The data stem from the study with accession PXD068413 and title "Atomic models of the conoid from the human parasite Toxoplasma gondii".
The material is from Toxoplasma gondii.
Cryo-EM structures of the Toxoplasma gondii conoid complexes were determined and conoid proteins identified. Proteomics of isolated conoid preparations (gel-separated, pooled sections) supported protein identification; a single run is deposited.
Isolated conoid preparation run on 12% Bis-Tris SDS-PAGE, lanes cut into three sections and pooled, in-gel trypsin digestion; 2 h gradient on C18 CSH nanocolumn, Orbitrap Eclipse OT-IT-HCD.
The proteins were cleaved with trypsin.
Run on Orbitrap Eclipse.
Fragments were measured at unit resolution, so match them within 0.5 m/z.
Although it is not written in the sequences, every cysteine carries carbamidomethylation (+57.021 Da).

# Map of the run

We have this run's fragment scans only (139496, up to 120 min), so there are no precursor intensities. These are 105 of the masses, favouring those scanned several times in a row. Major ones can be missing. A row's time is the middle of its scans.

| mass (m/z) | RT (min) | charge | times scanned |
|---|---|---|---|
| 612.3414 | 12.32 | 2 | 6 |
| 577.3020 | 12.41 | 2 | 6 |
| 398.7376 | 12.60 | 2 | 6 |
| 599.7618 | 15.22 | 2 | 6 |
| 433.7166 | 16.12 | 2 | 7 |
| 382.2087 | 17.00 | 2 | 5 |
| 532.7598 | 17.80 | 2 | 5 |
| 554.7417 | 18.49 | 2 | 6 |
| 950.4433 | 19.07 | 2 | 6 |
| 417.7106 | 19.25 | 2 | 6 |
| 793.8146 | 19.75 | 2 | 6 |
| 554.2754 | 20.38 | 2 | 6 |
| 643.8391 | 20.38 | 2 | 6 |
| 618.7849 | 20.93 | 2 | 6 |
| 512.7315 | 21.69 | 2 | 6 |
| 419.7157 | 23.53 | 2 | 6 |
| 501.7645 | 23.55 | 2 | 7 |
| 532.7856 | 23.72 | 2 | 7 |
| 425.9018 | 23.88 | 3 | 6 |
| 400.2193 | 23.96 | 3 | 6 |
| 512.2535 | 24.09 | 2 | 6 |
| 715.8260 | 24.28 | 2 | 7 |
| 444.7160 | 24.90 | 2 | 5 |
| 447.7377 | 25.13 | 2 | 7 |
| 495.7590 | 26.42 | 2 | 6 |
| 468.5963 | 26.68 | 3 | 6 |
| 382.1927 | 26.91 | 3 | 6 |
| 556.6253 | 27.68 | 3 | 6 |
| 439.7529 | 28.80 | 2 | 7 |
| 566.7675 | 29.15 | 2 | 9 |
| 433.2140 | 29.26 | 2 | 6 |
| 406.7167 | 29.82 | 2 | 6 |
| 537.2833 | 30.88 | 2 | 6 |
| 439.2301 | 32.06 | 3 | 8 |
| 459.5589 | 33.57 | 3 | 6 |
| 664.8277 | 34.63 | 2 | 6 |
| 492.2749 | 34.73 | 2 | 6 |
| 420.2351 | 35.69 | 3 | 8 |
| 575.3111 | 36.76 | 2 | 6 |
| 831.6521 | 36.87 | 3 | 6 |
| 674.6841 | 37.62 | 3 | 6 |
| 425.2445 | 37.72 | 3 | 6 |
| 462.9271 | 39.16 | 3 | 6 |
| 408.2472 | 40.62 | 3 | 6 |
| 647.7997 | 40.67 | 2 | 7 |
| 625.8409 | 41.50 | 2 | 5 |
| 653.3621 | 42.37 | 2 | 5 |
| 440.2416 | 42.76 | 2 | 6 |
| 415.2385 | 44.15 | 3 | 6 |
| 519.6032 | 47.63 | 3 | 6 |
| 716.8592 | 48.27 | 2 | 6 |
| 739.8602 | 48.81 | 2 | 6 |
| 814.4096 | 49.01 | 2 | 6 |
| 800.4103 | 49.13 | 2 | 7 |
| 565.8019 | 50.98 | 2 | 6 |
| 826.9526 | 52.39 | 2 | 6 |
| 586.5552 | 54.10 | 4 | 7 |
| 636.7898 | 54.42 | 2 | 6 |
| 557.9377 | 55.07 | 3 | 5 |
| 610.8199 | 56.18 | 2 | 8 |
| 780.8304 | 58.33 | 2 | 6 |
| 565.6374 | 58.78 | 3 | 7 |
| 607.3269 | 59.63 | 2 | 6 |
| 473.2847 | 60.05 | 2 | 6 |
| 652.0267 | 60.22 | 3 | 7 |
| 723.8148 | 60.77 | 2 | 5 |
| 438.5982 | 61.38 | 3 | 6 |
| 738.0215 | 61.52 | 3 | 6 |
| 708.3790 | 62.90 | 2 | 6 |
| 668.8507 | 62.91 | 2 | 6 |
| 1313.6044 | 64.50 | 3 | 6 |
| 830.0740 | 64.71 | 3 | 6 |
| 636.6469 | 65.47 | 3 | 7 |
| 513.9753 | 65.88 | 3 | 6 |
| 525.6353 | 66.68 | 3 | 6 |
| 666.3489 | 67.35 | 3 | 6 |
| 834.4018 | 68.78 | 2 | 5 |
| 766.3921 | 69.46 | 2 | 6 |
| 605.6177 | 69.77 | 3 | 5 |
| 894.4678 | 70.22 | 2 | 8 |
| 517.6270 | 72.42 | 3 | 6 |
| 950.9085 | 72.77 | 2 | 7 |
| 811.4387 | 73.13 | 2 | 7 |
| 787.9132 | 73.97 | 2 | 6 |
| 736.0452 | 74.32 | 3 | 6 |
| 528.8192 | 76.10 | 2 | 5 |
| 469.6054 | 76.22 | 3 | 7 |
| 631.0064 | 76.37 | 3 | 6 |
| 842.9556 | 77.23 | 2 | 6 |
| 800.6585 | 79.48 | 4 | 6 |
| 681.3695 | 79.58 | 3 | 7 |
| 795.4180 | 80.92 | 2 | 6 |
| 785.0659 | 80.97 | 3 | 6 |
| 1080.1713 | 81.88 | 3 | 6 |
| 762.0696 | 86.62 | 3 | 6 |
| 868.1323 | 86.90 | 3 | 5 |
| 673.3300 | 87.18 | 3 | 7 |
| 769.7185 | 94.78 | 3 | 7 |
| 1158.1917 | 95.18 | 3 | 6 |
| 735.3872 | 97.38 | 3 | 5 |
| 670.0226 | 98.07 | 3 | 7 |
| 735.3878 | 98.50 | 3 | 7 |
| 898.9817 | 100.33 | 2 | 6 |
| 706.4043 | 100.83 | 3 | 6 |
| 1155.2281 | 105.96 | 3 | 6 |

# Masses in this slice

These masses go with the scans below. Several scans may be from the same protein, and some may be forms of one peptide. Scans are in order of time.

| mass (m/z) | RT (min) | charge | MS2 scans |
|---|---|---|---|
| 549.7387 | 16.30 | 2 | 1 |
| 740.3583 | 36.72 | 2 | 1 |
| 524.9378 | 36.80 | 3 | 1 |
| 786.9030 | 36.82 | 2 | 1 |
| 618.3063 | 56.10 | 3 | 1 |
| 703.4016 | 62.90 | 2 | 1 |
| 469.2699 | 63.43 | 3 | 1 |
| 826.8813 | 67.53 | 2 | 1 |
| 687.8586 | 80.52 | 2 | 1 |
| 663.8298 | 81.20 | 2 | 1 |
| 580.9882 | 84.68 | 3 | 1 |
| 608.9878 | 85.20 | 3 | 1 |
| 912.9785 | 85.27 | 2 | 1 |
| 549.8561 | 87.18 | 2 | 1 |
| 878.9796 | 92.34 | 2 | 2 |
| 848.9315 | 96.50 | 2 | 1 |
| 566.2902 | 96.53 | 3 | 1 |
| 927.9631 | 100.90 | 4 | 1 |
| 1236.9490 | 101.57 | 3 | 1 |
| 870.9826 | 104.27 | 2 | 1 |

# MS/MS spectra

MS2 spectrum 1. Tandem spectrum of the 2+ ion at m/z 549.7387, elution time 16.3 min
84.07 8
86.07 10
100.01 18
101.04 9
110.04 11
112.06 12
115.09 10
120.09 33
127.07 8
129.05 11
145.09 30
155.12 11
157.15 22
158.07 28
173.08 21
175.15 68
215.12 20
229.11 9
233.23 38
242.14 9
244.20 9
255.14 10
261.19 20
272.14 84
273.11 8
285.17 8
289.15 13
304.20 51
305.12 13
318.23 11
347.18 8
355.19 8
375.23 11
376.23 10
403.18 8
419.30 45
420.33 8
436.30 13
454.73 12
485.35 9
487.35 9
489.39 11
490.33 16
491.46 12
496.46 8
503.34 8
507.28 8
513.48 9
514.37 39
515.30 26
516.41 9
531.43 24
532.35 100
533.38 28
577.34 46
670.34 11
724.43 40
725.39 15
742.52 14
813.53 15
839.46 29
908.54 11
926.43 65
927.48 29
Peak labels: {"y1 +R": 175.15, "y2 +E": 304.20, "y3 +D": 419.30, "y4 +A": 490.33, "y5 +S": 577.34, "y6 +F": 724.43, "y7 +D": 839.46, "y8 +S": 926.43, "y9²⁺ +T": 514.37, "b2 +AT": 173.08, "b4 +SD": 375.23, "y1-H2O": 157.15, "b2-H2O": 155.12, "b3-H2O": 242.14, "a2": 145.09, "a4": 347.18, "imm. F": 120.09, "y3 M+1": 420.33, "y6 M+1": 725.39, "y8 M+1": 927.48}
Possible sequences:
1. ATSDFSADER, 99%
From: B-box zinc finger domain-containing protein (TGME49_242320, A0A125YZK2)

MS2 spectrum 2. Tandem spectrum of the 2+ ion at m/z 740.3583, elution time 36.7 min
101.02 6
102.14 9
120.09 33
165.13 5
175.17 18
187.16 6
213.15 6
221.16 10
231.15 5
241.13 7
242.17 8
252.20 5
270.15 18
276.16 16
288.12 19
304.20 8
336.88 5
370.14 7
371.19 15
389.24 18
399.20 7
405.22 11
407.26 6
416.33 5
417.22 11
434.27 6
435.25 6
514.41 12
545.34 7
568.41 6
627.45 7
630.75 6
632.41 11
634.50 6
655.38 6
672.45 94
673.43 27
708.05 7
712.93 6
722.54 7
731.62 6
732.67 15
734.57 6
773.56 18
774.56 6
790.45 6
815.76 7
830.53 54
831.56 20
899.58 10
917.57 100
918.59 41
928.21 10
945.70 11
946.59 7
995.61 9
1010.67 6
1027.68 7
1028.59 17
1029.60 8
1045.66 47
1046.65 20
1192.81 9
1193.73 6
Peak labels: {"y1 +R": 175.17, "y2 +E": 304.20, "y3 +T": 405.22, "y6 +PGL": 672.45, "y7 +T": 773.56, "y8 +G": 830.53, "y9 +S": 917.57, "y10 +Q": 1045.66, "y11 +F": 1192.81, "b2 +EG": 187.16, "b3 +T": 288.12, "b4 +F": 435.25, "y6-NH3": 655.38, "y9-H2O": 899.58, "y10-H2O": 1027.68, "y10-NH3": 1028.59, "y10-H2O²⁺": 514.41, "b3-H2O": 270.15, "b4-H2O": 417.22, "b5-H2O": 545.34, "b6-H2O": 632.41, "b8-H2O": 790.45, "a1": 102.14, "a4": 407.26, "precursor-H2O²⁺": 731.62, "imm. F": 120.09, "y6 M+1": 673.43, "y7 M+1": 774.56, "y8 M+1": 831.56, "y9 M+1": 918.59, "y10-NH3 M+1": 1029.60, "y10 M+1": 1046.65, "y11 M+1": 1193.73}
Possible sequences:
1. EGTFQSGTPGLTER, 99%
From: B-box zinc finger domain-containing protein (TGME49_242320, A0A125YZK2)

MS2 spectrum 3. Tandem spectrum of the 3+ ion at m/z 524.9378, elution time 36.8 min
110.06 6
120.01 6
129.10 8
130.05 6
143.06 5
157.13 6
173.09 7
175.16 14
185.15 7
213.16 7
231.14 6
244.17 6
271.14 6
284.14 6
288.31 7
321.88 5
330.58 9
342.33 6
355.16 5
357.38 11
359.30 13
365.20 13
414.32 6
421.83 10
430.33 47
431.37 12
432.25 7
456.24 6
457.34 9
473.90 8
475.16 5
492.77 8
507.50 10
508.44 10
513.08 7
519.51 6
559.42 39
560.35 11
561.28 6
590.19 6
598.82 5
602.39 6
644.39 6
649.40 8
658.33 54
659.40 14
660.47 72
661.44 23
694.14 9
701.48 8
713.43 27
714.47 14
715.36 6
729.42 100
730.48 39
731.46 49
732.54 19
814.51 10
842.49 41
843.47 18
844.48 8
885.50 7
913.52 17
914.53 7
Peak labels: {"y1 +R": 175.16, "y2 +L": 288.31, "y3 +A": 359.30, "y4 +A": 430.33, "y5 +E": 559.42, "y6 +T": 660.47, "y7 +A": 731.46, "b2 +SR": 244.17, "b4 +PD": 456.24, "b6 +SD": 658.33, "b7 +A": 729.42, "b7²⁺": 365.20, "b8 +L": 842.49, "b8²⁺": 421.83, "b9 +A": 913.52, "b9²⁺": 457.34, "y1-H2O": 157.13, "y3-NH3": 342.33, "y7-H2O": 713.43, "y7-H2O²⁺": 357.38, "y4 M+1": 431.37, "y5 M+1": 560.35, "b6 M+1": 659.40, "y6 M+1": 661.44, "y7-H2O M+1": 714.47, "b7 M+1": 730.48, "y7 M+1": 732.54, "b8 M+1": 843.47, "b9 M+1": 914.53}
Possible sequences:
1. SRPDSDALATEAALR, 99%
From: B-box zinc finger domain-containing protein (TGME49_242320, A0A125YZK2)

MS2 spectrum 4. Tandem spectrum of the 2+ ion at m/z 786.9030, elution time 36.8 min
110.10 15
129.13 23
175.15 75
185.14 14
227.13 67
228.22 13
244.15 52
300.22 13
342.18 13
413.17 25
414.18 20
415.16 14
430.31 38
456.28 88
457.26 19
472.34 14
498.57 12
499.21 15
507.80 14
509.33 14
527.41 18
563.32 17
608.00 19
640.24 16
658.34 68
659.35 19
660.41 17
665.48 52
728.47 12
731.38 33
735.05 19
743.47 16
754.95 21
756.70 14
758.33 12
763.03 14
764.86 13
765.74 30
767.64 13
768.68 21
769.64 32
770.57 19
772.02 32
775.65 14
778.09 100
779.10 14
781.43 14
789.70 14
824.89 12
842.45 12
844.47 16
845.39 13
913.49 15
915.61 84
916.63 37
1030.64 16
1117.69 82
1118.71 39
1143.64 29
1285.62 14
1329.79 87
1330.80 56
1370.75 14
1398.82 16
The same neutral mass as scan 3, at another charge and at about the same time. The peaks in common include that scan's b4, b6, b8, b9, y1, y4, y6 and y7.
Peak labels: {"y1 +R": 175.15, "y4 +AAL": 430.31, "y6 +TE": 660.41, "y7 +A": 731.38, "y8 +L": 844.47, "y9 +A": 915.61, "y10 +D": 1030.64, "y11 +S": 1117.69, "y13 +PD": 1329.79, "y13²⁺": 665.48, "y14²⁺ +R": 743.47, "b2 +SR": 244.15, "b4 +PD": 456.28, "b6 +SD": 658.34, "b8 +AL": 842.45, "b9 +A": 913.49, "b11 +TE": 1143.64, "b13 +AA": 1285.62, "b14 +L": 1398.82, "y3-NH3": 342.18, "b2-NH3": 227.13, "b6-H2O": 640.24, "a14": 1370.75, "b12²⁺ or y12-H2O²⁺": 608.00, "precursor-H2O²⁺": 778.09, "b4 M+1": 457.26, "b6 M+1": 659.35, "y9 M+1": 916.63, "y11 M+1": 1118.71, "y13 M+1": 1330.80}
Possible sequences:
1. SRPDSDALATEAALR, 99%
From: B-box zinc finger domain-containing protein (TGME49_242320, A0A125YZK2)

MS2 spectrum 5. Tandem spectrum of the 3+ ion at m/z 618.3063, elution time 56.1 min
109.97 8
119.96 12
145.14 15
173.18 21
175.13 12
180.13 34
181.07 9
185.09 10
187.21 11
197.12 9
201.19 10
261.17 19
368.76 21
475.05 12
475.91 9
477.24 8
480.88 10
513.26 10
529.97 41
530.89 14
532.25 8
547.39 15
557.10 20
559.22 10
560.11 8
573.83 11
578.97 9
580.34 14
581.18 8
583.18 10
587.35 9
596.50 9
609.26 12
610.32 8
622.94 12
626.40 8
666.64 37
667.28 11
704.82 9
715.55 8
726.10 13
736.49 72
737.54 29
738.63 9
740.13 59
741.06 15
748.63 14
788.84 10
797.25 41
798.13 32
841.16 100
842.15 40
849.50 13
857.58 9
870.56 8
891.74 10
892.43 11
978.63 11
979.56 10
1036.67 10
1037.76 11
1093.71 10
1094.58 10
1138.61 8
Compared with scan 1, this peptide measures about 754.43 Da heavier. The peaks in common include that scan's b2 and y1. Shifted by that mass, divided by the ion's charge: that scan's y9²⁺ to 891.74 (y16²⁺ here).
Peak labels: {"y1 +R": 175.13, "y9²⁺": 529.97, "y10²⁺ +D": 587.35, "y11²⁺ +A": 622.94, "y12²⁺ +S": 666.64, "y13²⁺ +F": 740.13, "y14²⁺ +D": 797.25, "y15²⁺ +S": 841.16, "y16²⁺ +T": 891.74, "b2 +AT": 173.18, "b6": 609.26, "a2": 145.14, "imm. F": 119.96}
Possible sequences:
1. ATSDFSADERTDLVGLR, 99%
From: B-box zinc finger domain-containing protein (TGME49_242320, A0A125YZK2)

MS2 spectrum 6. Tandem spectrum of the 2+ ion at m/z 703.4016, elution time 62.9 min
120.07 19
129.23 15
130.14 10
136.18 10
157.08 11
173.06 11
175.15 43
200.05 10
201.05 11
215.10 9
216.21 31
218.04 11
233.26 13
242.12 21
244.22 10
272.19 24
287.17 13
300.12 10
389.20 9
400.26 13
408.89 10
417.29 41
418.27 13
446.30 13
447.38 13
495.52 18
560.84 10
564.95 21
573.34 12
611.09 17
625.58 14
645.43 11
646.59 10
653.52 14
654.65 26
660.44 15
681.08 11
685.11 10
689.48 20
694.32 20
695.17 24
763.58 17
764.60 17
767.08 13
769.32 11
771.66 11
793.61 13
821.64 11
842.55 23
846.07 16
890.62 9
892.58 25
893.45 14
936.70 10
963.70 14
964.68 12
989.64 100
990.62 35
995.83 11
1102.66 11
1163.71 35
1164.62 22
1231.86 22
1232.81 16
Peak labels: {"y1 +R": 175.15, "y6": 764.60, "y7 +G": 821.64, "y8 +A": 892.58, "y9 +P": 989.64, "b8": 842.55, "b10 +FL": 1102.66, "b11 +E": 1231.86, "y1-H2O": 157.08, "y2-NH3": 287.17, "y5-NH3": 660.44, "a2": 233.26, "b3-NH3 or y3-NH3": 400.26, "y3 or b3": 417.29, "y9²⁺ or b9²⁺": 495.52, "imm. F": 120.07, "y8 M+1": 893.45, "y9 M+1": 990.62, "b11 M+1": 1232.81}
Possible sequences:
1. LFRPAGSLFLER, 99%
From: B-box zinc finger domain-containing protein (TGME49_242320, A0A125YZK2)

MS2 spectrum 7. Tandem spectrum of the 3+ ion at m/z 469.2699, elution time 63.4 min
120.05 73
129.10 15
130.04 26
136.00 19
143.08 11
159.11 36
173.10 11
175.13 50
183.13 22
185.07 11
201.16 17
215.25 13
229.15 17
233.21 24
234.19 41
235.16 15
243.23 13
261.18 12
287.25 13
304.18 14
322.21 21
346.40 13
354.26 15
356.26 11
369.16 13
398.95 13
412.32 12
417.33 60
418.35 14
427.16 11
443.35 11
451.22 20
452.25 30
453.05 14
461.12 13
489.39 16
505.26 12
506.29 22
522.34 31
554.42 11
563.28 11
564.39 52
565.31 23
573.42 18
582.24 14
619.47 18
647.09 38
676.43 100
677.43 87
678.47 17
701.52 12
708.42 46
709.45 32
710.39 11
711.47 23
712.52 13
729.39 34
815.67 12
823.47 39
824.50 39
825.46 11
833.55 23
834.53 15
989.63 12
Peak labels: {"y1 +R": 175.13, "y2 +E": 304.18, "y4 +FL": 564.39, "y5 +L": 677.43, "y10²⁺": 573.42, "y11²⁺ +F": 647.09, "b2 +LF": 261.18, "b7": 729.39, "b2-H2O": 243.23, "b7-H2O": 711.47, "b7-H2O²⁺": 356.26, "a2": 233.21, "y3 or b3": 417.33, "y9 or b9": 989.63, "imm. F": 120.05, "y4 M+1": 565.31, "y5 M+1": 678.47, "b7-H2O M+1": 712.52}
Possible sequences:
1. LFRPAGSLFLER, 99%
From: B-box zinc finger domain-containing protein (TGME49_242320, A0A125YZK2)

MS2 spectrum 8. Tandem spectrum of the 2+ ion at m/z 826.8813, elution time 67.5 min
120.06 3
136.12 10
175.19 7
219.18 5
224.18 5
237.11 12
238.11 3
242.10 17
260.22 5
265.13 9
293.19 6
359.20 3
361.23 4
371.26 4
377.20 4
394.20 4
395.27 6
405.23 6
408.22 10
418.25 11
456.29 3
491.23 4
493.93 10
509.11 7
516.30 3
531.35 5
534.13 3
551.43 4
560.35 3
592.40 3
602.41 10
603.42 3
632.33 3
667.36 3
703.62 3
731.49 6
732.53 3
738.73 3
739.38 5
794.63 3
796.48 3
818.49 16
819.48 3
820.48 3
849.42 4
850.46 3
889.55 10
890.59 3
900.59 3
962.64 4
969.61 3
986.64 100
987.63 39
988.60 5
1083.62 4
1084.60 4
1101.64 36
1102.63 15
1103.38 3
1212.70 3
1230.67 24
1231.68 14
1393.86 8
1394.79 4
Peak labels: {"y1 +R": 175.19, "y2 +W": 361.23, "y3 +G": 418.25, "y4 +L": 531.35, "y5 +A": 602.41, "y6 +E": 731.49, "y7 +S": 818.49, "y8 +A": 889.55, "y9 +P": 986.64, "y9²⁺": 493.93, "y10 +D": 1101.64, "y10²⁺": 551.43, "y11 +E": 1230.67, "y12 +Y": 1393.86, "b3 +AST": 260.22, "b6 +YED": 667.36, "y9-NH3": 969.61, "y10-H2O": 1083.62, "y10-NH3": 1084.60, "y11-H2O": 1212.70, "b3-H2O": 242.10, "b4-H2O": 405.23, "a4": 395.27, "imm. Y": 136.12, "y5 M+1": 603.42, "y6 M+1": 732.53, "y7 M+1": 819.48, "y8 M+1": 890.59, "y9 M+1": 987.63, "y10 M+1": 1102.63, "y11 M+1": 1231.68, "y12 M+1": 1394.79}
Possible sequences:
1. ASTYEDPASEALGWR, 99%
From: B-box zinc finger domain-containing protein (TGME49_242320, A0A125YZK2)

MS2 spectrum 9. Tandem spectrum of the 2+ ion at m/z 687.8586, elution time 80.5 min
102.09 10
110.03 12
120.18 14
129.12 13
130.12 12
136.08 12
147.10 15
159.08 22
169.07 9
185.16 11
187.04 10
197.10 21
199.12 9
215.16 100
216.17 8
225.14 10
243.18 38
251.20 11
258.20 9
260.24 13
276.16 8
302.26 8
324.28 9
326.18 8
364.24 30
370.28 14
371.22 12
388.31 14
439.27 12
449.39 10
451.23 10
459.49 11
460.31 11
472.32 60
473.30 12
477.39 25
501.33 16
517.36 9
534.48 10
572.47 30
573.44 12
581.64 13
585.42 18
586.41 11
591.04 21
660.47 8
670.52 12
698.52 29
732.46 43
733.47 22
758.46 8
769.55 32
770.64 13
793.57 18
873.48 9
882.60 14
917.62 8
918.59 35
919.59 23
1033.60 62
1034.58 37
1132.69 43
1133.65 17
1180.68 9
Peak labels: {"y1 +K": 147.10, "y2 +L": 260.24, "y3 +Q": 388.31, "y4 +L": 501.33, "y5 +A": 572.47, "y6 +C": 732.46, "y7 +W": 918.59, "y8 +D": 1033.60, "y8²⁺": 517.36, "y9 +V": 1132.69, "b2 +EI": 243.18, "y1-H2O": 129.12, "y3-H2O": 370.28, "b2-H2O": 225.14, "b3-H2O": 324.28, "b4-H2O": 439.27, "a1": 102.09, "a2": 215.16, "imm. W": 159.08, "y5 M+1": 573.44, "y6 M+1": 733.47, "y7 M+1": 919.59, "y8 M+1": 1034.58, "y9 M+1": 1133.65}
Possible sequences:
1. EIVDWCALQLK, 99%
From: B-box zinc finger domain-containing protein (TGME49_242320, A0A125YZK2)

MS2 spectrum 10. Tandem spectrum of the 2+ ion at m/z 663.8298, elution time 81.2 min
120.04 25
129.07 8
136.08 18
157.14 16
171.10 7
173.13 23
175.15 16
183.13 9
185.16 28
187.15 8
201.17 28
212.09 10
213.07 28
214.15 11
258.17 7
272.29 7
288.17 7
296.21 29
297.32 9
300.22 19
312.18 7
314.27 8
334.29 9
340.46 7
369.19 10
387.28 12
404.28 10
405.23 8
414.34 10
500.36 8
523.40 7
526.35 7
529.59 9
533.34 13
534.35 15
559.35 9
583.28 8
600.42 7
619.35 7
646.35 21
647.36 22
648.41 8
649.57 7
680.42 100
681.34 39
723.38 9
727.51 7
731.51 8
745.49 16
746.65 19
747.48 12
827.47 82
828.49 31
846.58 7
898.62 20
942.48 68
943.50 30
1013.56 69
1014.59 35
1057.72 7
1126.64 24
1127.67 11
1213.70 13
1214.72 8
Peak labels: {"y1 +R": 175.15, "y4 +CTF": 583.28, "y5 +P": 680.42, "y6 +F": 827.47, "y6²⁺": 414.34, "y7 +D": 942.48, "y8 +A": 1013.56, "y9 +L": 1126.64, "y10 +S": 1213.70, "b2 +LS": 201.17, "b3 +L": 314.27, "b5 +AD": 500.36, "b6 +F": 647.36, "y1-H2O": 157.14, "b2-H2O": 183.13, "b3-H2O": 296.21, "b7-NH3": 727.51, "a2": 173.13, "a6": 619.35, "imm. F": 120.04, "b6 M+1": 648.41, "y5 M+1": 681.34, "y6 M+1": 828.49, "y7 M+1": 943.50, "y8 M+1": 1014.59, "y9 M+1": 1127.67, "y10 M+1": 1214.72}
Possible sequences:
1. LSLADFPCTFR, 99%
From: B-box zinc finger domain-containing protein (TGME49_242320, A0A125YZK2)

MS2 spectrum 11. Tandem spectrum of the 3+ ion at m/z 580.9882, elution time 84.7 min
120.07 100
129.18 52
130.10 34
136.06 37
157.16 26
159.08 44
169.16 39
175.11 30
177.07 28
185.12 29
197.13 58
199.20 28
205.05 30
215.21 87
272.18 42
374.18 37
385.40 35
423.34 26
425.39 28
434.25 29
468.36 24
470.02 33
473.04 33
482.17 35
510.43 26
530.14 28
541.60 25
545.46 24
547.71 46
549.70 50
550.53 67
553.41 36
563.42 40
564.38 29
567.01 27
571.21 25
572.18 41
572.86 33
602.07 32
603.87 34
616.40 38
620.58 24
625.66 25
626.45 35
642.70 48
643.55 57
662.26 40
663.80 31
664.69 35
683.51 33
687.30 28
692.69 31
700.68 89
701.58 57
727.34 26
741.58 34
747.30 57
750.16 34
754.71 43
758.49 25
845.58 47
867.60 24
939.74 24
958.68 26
Compared with scan 9, this peptide measures about 366.24 Da heavier. Moved by the same mass, divided by the ion's charge: that scan's y2 to 626.45 (y5 here), y3 to 754.71 (y6 here), y4 to 867.60 (y7 here), y8²⁺ to 700.68 (y11²⁺ here).
Peak labels: {"y1 +R": 175.11, "y2 +P": 272.18, "y3 +L": 385.40, "y5 +LK": 626.45, "y6 +Q": 754.71, "y7 +L": 867.60, "y7²⁺": 434.25, "y8²⁺ +A": 470.02, "y11²⁺ +DWC": 700.68, "y12²⁺ +V": 750.16, "y1-H2O": 157.16, "a2": 215.21, "imm. W": 159.08}
Possible sequences:
1. EIVDWCALQLKLPR, 99%
From: B-box zinc finger domain-containing protein (TGME49_242320, A0A125YZK2)

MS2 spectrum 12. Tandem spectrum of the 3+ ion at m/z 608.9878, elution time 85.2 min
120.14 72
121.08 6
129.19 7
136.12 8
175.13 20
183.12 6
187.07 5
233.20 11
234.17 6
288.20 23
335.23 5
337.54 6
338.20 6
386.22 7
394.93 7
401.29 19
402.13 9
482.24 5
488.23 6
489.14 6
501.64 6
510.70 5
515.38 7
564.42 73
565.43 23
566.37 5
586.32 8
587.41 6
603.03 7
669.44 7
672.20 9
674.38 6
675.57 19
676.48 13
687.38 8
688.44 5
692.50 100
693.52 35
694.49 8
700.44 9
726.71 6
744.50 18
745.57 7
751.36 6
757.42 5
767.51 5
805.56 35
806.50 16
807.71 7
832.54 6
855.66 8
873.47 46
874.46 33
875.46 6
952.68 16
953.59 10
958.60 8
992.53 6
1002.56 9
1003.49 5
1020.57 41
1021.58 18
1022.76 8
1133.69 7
Peak labels: {"y1 +R": 175.13, "y2 +L": 288.20, "y3 +I": 401.29, "y4 +Y": 564.42, "y5 +Q": 692.50, "y6 +L": 805.56, "y7 +F": 952.68, "b4": 386.22, "b5 +E": 515.38, "b6 +A": 586.32, "b7 +T": 687.38, "b8 +G": 744.50, "b9 +E": 873.47, "b10 +F": 1020.57, "b11 +L": 1133.69, "b2-NH3": 183.12, "b7-H2O": 669.44, "b10-H2O": 1002.56, "imm. F": 120.14, "imm. Y": 136.12, "y4 M+1": 565.43, "y5 M+1": 693.52, "b8 M+1": 745.57, "y6 M+1": 806.50, "y7 M+1": 953.59, "b10 M+1": 1021.58}
Possible sequences:
1. KAADEATGEFLQYILR, 99%
From: B-box zinc finger domain-containing protein (TGME49_242320, A0A125YZK2)

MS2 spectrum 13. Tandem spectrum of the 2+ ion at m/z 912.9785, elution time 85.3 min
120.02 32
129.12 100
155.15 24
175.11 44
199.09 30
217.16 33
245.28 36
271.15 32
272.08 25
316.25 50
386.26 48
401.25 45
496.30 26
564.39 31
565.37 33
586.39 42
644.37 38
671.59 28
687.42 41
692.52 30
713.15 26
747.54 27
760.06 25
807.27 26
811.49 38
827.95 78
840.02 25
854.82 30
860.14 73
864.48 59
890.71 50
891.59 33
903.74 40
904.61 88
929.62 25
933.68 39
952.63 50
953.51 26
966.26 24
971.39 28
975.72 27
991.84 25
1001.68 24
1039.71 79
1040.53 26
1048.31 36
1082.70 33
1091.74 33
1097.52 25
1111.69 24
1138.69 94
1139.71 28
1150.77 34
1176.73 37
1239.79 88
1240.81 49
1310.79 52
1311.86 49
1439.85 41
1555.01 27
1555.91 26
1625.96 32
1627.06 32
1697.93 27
The same neutral mass as scan 12, in a different charge state and at about the same time. Recurring here: that scan's b4, b6, b7, y1, y3, y4, y5 and y7.
Peak labels: {"y1 +R": 175.11, "y3 +IL": 401.25, "y4 +Y": 564.39, "y5 +Q": 692.52, "y7 +FL": 952.63, "y9 +GE": 1138.69, "y10 +T": 1239.79, "y11 +A": 1310.79, "y12 +E": 1439.85, "y13 +D": 1555.01, "y14 +A": 1625.96, "b3 +KAA": 271.15, "b4 +D": 386.26, "b6 +EA": 586.39, "b7 +T": 687.42, "b13²⁺": 713.15, "y15-H2O²⁺": 840.02, "precursor-H2O²⁺": 903.74, "imm. F": 120.02, "y7 M+1": 953.51, "y9 M+1": 1139.71, "y10 M+1": 1240.81, "y11 M+1": 1311.86, "y13 M+1": 1555.91, "y14 M+1": 1627.06}
Possible sequences:
1. KAADEATGEFLQYILR, 99%
From: B-box zinc finger domain-containing protein (TGME49_242320, A0A125YZK2)

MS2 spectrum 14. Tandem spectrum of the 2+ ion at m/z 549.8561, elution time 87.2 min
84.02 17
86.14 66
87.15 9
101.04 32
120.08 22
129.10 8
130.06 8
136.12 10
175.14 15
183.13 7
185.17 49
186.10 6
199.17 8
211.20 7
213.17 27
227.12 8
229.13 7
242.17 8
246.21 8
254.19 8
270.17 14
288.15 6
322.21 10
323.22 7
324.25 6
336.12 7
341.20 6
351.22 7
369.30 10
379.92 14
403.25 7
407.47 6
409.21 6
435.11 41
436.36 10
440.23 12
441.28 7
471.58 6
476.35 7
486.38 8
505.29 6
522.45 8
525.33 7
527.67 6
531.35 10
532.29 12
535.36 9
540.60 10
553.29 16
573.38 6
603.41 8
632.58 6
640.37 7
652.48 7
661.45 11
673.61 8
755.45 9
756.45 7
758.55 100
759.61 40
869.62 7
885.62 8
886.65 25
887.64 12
Peak labels: {"y1 +R": 175.14, "y2 +F": 322.21, "y3 +L": 435.11, "y5 +LL": 661.45, "y6 +P": 758.55, "y6²⁺": 379.92, "y7 +Q": 886.65, "b2 +VL": 213.17, "b3 +Q": 341.20, "y4-NH3": 531.35, "y7-NH3": 869.62, "a2": 185.17, "imm. L/I": 86.14, "imm. F": 120.08, "y6 M+1": 759.61, "y7 M+1": 887.64}
Possible sequences:
1. VLQPLLLFR, 99%
From: COG complex component COG2 C-terminal domain-containing protein (TGME49_273580, S8F590)

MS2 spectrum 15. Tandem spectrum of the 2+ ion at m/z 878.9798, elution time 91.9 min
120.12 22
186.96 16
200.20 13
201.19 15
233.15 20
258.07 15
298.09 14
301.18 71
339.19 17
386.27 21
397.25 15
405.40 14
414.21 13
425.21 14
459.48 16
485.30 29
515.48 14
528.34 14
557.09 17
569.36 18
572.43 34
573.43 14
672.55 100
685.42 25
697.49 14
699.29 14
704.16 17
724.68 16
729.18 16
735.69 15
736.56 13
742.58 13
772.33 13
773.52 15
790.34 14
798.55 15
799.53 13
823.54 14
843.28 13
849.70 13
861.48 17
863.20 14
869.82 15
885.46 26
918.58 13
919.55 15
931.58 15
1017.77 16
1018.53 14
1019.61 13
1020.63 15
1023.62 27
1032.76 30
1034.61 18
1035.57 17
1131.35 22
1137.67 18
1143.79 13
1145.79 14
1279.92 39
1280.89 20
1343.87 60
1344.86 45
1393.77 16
Peak labels: {"y4": 485.30, "y5 +S": 572.43, "y6 +L": 685.42, "y7 +I": 798.55, "y8 +S": 885.46, "y9 +M[Oxidation]": 1032.76, "y10 +L": 1145.79, "y12 +PT": 1343.87, "y12²⁺": 672.55, "y13²⁺ +L": 729.18, "b2 +GE": 186.96, "b3 +N": 301.18, "b4 +L": 414.21, "b4-NH3": 397.25, "a4": 386.27, "a7": 697.49, "y5 M+1": 573.43, "y12 M+1": 1344.86}
Possible sequences:
1. GENLPTLM[Oxidation]SILSPLQK, 99%
From: B-box zinc finger domain-containing protein (TGME49_242320, A0A125YZK2)

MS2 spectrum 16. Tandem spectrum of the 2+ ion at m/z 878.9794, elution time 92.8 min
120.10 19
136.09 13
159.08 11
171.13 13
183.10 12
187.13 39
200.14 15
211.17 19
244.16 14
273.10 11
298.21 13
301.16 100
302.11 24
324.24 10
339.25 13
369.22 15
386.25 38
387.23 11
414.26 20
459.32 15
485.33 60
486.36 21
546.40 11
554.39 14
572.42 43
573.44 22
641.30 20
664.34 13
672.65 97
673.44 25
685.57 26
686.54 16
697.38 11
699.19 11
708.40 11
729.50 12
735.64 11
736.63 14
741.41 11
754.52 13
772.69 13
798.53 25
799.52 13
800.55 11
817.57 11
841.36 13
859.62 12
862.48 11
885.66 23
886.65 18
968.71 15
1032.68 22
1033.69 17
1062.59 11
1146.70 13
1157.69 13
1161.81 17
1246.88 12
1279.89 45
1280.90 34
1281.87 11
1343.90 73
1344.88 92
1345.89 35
Same precursor as scan 15. Shared peaks include scan 15's y4, y5, y6, y7, y8, y9, y12 and y12²⁺.
Peak labels: {"y4": 485.33, "y5 +S": 572.42, "y6 +L": 685.57, "y7 +I": 798.53, "y8 +S": 885.66, "y9 +M[Oxidation]": 1032.68, "y11 +TL": 1246.88, "y12 +P": 1343.90, "y12²⁺": 672.65, "b2 +GE": 187.13, "b3 +N": 301.16, "b4 +L": 414.26, "y5-H2O": 554.39, "b7-NH3": 708.40, "a2": 159.08, "a3": 273.10, "a4": 386.25, "a7": 697.38, "a11": 1157.69, "y4 M+1": 486.36, "y7 M+1": 799.52, "y9 M+1": 1033.69}
Possible sequences:
1. GENLPTLM[Oxidation]SILSPLQK, 99%
From: B-box zinc finger domain-containing protein (TGME49_242320, A0A125YZK2)

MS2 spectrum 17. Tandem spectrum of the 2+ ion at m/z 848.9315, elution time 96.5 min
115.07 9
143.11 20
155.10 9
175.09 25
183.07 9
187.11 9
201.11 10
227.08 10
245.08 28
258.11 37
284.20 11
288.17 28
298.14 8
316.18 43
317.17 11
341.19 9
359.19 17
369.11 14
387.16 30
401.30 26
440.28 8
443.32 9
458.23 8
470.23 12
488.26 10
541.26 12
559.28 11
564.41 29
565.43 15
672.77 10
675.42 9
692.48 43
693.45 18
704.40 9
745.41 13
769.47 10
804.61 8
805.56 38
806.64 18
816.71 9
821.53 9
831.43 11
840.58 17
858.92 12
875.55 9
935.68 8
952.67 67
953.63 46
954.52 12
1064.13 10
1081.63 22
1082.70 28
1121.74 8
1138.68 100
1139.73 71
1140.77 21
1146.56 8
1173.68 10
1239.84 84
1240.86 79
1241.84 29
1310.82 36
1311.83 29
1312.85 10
Relative to scan 12, this peptide measures about 128.09 Da lighter. The peaks in common include that scan's y1, y2, y3, y4, y5, y6 and y7. Shifted by that mass: that scan's b4 to 258.11 (b3 here), b5 to 387.16 (b4 here), b6 to 458.23 (b5 here), b7 to 559.28 (b6 here), b9 to 745.41 (b8 here).
Peak labels: {"y1 +R": 175.09, "y2 +L": 288.17, "y3 +I": 401.30, "y4 +Y": 564.41, "y5 +Q": 692.48, "y6 +L": 805.56, "y7 +F": 952.67, "y8 +E": 1081.63, "y9 +G": 1138.68, "y10 +T": 1239.84, "y11 +A": 1310.82, "b2 +AA": 143.11, "b3 +D": 258.11, "b4 +E": 387.16, "b5 +A": 458.23, "b6 +T": 559.28, "b8 +GE": 745.41, "y5-NH3": 675.42, "b4-H2O": 369.11, "b5-H2O": 440.28, "b6-H2O": 541.26, "a2": 115.07, "a4": 359.19, "y5 M+1": 693.45, "y6 M+1": 806.64, "y7 M+1": 953.63, "y9 M+1": 1139.73, "y10 M+1": 1240.86, "y11 M+1": 1311.83}
Possible sequences:
1. AADEATGEFLQYILR, 99%
From: B-box zinc finger domain-containing protein (TGME49_242320, A0A125YZK2)

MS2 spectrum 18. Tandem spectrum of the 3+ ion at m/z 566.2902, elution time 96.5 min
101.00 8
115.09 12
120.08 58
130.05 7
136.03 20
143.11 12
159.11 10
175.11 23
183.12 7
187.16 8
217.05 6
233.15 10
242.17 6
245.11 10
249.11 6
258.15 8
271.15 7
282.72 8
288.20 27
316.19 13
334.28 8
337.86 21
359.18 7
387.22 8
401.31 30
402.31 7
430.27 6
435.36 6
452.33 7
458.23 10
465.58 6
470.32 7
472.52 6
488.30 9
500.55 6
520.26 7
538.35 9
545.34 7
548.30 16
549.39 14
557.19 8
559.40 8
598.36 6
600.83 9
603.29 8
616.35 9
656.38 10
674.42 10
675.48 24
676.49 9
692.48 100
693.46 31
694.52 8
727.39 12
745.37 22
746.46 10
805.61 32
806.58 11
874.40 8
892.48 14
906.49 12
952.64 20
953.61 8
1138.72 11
Same neutral mass as scan 17, at another charge and at about the same time. The peaks in common include that scan's b8, y1, y2, y3, y5, y6, y7 and y9.
Peak labels: {"y1 +R": 175.11, "y2 +L": 288.20, "y3 +I": 401.31, "y4²⁺ +Y": 282.72, "y5 +Q": 692.48, "y6 +L": 805.61, "y7 +F": 952.64, "y9 +GE": 1138.72, "b2 +AA": 143.11, "b3 +D": 258.15, "b4 +E": 387.22, "b5 +A": 458.23, "b6 +T": 559.40, "b7 +G": 616.35, "b8 +E": 745.37, "b9 +F": 892.48, "y5-H2O": 674.42, "y5-NH3": 675.48, "b7-H2O": 598.36, "b8-H2O": 727.39, "b9-H2O": 874.40, "a2": 115.09, "a4": 359.18, "a5": 430.27, "imm. F": 120.08, "imm. Y": 136.03, "y3 M+1": 402.31, "y5-NH3 M+1": 676.49, "y5 M+1": 693.46, "b8 M+1": 746.46, "y6 M+1": 806.58, "y7 M+1": 953.61}
Possible sequences:
1. AADEATGEFLQYILR, 99%
From: B-box zinc finger domain-containing protein (TGME49_242320, A0A125YZK2)

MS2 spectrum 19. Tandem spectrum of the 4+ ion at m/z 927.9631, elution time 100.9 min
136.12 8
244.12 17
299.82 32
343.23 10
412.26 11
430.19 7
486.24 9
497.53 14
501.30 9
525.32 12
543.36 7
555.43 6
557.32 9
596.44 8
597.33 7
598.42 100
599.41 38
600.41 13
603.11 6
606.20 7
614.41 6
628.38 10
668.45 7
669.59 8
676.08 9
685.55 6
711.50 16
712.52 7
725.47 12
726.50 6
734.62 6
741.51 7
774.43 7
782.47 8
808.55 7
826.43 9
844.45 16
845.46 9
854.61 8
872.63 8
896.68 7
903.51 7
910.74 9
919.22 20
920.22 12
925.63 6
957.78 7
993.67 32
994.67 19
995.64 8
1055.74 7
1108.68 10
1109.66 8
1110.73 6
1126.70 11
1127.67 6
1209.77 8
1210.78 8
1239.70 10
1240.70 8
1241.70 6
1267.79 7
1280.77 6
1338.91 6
Peak labels: {"y4": 501.30, "y5 +P": 598.42, "y5²⁺": 299.82, "y6 +L": 711.50, "y7 +A": 782.47, "y8 +N": 896.68, "y9 +P": 993.67, "y9²⁺": 497.53, "y10 +D": 1108.68, "y11 +T": 1209.77, "y12 +A": 1280.77, "y18²⁺": 919.22, "b2 +DQ": 244.12, "b3 +V": 343.23, "b4 +S": 430.19, "b5 +I": 543.36, "b6 +A": 614.41, "b4-H2O": 412.26, "b5-H2O": 525.32, "b7-H2O": 725.47, "a8": 844.45, "imm. Y": 136.12, "y5 M+1": 599.41, "y6 M+1": 712.52, "y9 M+1": 994.67, "y10 M+1": 1109.66}
Possible sequences:
1. DQVSIAEEGPIASAVEYIPTSAEAATDPNALPPQTR, 99%
From: B-box zinc finger domain-containing protein (TGME49_242320, A0A125YZK2)

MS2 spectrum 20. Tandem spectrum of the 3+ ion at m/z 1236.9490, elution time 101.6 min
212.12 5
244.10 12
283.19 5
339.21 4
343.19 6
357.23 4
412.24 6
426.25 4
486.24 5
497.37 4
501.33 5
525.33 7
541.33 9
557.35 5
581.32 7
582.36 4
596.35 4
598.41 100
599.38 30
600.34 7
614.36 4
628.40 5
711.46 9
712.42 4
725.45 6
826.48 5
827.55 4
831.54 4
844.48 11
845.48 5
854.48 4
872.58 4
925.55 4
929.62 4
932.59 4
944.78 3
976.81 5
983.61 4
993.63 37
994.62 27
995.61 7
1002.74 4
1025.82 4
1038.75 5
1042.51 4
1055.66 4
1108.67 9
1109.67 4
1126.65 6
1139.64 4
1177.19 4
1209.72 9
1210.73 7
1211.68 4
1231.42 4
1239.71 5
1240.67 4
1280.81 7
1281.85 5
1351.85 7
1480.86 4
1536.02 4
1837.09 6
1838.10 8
Same neutral mass as scan 19, in a different charge state. The peaks in common include scan 19's y4, y5, y6, y9, y9²⁺, y10, y11 and y12.
Peak labels: {"y4": 501.33, "y5 +P": 598.41, "y6 +L": 711.46, "y9 +PNA": 993.63, "y9²⁺": 497.37, "y10 +D": 1108.67, "y11 +T": 1209.72, "y12 +A": 1280.81, "y13 +A": 1351.85, "y14 +E": 1480.86, "y18": 1837.09, "b2 +DQ": 244.10, "b3 +V": 343.19, "b6 +SIA": 614.36, "b8 +EE": 872.58, "b9 +G": 929.62, "b11 +PI": 1139.64, "y5-NH3": 581.32, "b4-H2O": 412.24, "b5-H2O": 525.33, "b6-H2O": 596.35, "b7-H2O": 725.45, "b8-H2O": 854.48, "a8": 844.48, "y5-NH3 M+1": 582.36, "y5 M+1": 599.38, "y6 M+1": 712.42, "y9 M+1": 994.62, "y10 M+1": 1109.67, "y12 M+1": 1281.85, "y18 M+1": 1838.10}
Possible sequences:
1. DQVSIAEEGPIASAVEYIPTSAEAATDPNALPPQTR, 90%
From: B-box zinc finger domain-containing protein (TGME49_242320, A0A125YZK2)

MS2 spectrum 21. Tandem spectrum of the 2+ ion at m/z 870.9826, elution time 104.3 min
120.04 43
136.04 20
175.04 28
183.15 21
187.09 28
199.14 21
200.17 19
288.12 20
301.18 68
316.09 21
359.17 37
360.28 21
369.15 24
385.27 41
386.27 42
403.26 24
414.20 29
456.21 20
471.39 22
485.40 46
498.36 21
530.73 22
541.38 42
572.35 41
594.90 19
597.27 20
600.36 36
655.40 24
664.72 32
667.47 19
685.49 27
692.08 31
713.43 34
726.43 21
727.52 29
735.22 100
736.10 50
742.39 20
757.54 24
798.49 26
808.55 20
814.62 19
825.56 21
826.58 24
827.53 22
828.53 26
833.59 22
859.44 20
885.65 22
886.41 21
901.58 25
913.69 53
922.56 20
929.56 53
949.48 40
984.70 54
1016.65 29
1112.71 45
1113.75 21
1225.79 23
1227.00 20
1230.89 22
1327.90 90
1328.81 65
Against scan 16, this peptide measures about 15.99 Da lighter. The peaks in common include scan 16's b2, b3, b4, y4, y5, y6, y7 and y8. Shifted by that mass, divided by the ion's charge: scan 16's y9 to 1016.65, y11 to 1230.89, y12 to 1327.90, y12²⁺ to 664.72.
Peak labels: {"y4": 485.40, "y5 +S": 572.35, "y6 +L": 685.49, "y7 +I": 798.49, "y8 +S": 885.65, "y9 +M": 1016.65, "y11 +TL": 1230.89, "y12 +P": 1327.90, "y12²⁺": 664.72, "b2 +GE": 187.09, "b3 +N": 301.18, "b4 +L": 414.20, "y6-H2O": 667.47, "y10-NH3": 1112.71, "a4": 386.27, "a8": 828.53, "y10-NH3 M+1": 1113.75, "y12 M+1": 1328.81}
Possible sequences:
1. GENLPTLMSILSPLQK, 99%
From: B-box zinc finger domain-containing protein (TGME49_242320, A0A125YZK2)

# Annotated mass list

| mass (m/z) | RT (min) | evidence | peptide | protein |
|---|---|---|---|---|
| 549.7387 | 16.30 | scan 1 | ATSDFSADER | B-box zinc finger domain-containing protein (A0A125YZK2) |
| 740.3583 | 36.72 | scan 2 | EGTFQSGTPGLTER | B-box zinc finger domain-containing protein (A0A125YZK2) |
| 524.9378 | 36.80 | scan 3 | SRPDSDALATEAALR | B-box zinc finger domain-containing protein (A0A125YZK2) |
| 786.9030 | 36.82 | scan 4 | SRPDSDALATEAALR | B-box zinc finger domain-containing protein (A0A125YZK2) |
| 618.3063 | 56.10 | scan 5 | ATSDFSADERTDLVGLR | B-box zinc finger domain-containing protein (A0A125YZK2) |
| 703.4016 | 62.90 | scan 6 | LFRPAGSLFLER | B-box zinc finger domain-containing protein (A0A125YZK2) |
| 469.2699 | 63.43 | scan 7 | LFRPAGSLFLER | B-box zinc finger domain-containing protein (A0A125YZK2) |
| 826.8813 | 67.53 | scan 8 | ASTYEDPASEALGWR | B-box zinc finger domain-containing protein (A0A125YZK2) |
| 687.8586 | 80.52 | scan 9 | EIVDWCALQLK | B-box zinc finger domain-containing protein (A0A125YZK2) |
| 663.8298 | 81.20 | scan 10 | LSLADFPCTFR | B-box zinc finger domain-containing protein (A0A125YZK2) |
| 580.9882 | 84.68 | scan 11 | EIVDWCALQLKLPR | B-box zinc finger domain-containing protein (A0A125YZK2) |
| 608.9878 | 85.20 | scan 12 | KAADEATGEFLQYILR | B-box zinc finger domain-containing protein (A0A125YZK2) |
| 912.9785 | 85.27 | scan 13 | KAADEATGEFLQYILR | B-box zinc finger domain-containing protein (A0A125YZK2) |
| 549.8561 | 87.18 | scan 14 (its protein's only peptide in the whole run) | VLQPLLLFR | COG complex component COG2 C-terminal domain-containing protein (S8F590) (rests on one peptide) |
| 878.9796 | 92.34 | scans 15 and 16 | GENLPTLM[Oxidation]SILSPLQK | B-box zinc finger domain-containing protein (A0A125YZK2) |
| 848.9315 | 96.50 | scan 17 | AADEATGEFLQYILR | B-box zinc finger domain-containing protein (A0A125YZK2) |
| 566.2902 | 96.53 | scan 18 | AADEATGEFLQYILR | B-box zinc finger domain-containing protein (A0A125YZK2) |
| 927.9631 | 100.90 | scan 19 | DQVSIAEEGPIASAVEYIPTSAEAATDPNALPPQTR | B-box zinc finger domain-containing protein (A0A125YZK2) |
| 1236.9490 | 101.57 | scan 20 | DQVSIAEEGPIASAVEYIPTSAEAATDPNALPPQTR | B-box zinc finger domain-containing protein (A0A125YZK2) |
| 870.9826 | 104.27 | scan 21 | GENLPTLMSILSPLQK | B-box zinc finger domain-containing protein (A0A125YZK2) |

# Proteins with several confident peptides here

- Scans 1, 2, 3, 4, 5, 6, 7, 8, 9, 10, 11, 12, 13, 15, 16, 17, 18, 19, 20 and 21: 13 peptides of B-box zinc finger domain-containing protein (TGME49_242320, A0A125YZK2). These scans cover residues 578-613, 626-641, 776-787, 791-801, 869-885, 953-967, 980-993, 1007-1022, 1029-1042 and 1059-1073 of its 1073 residues.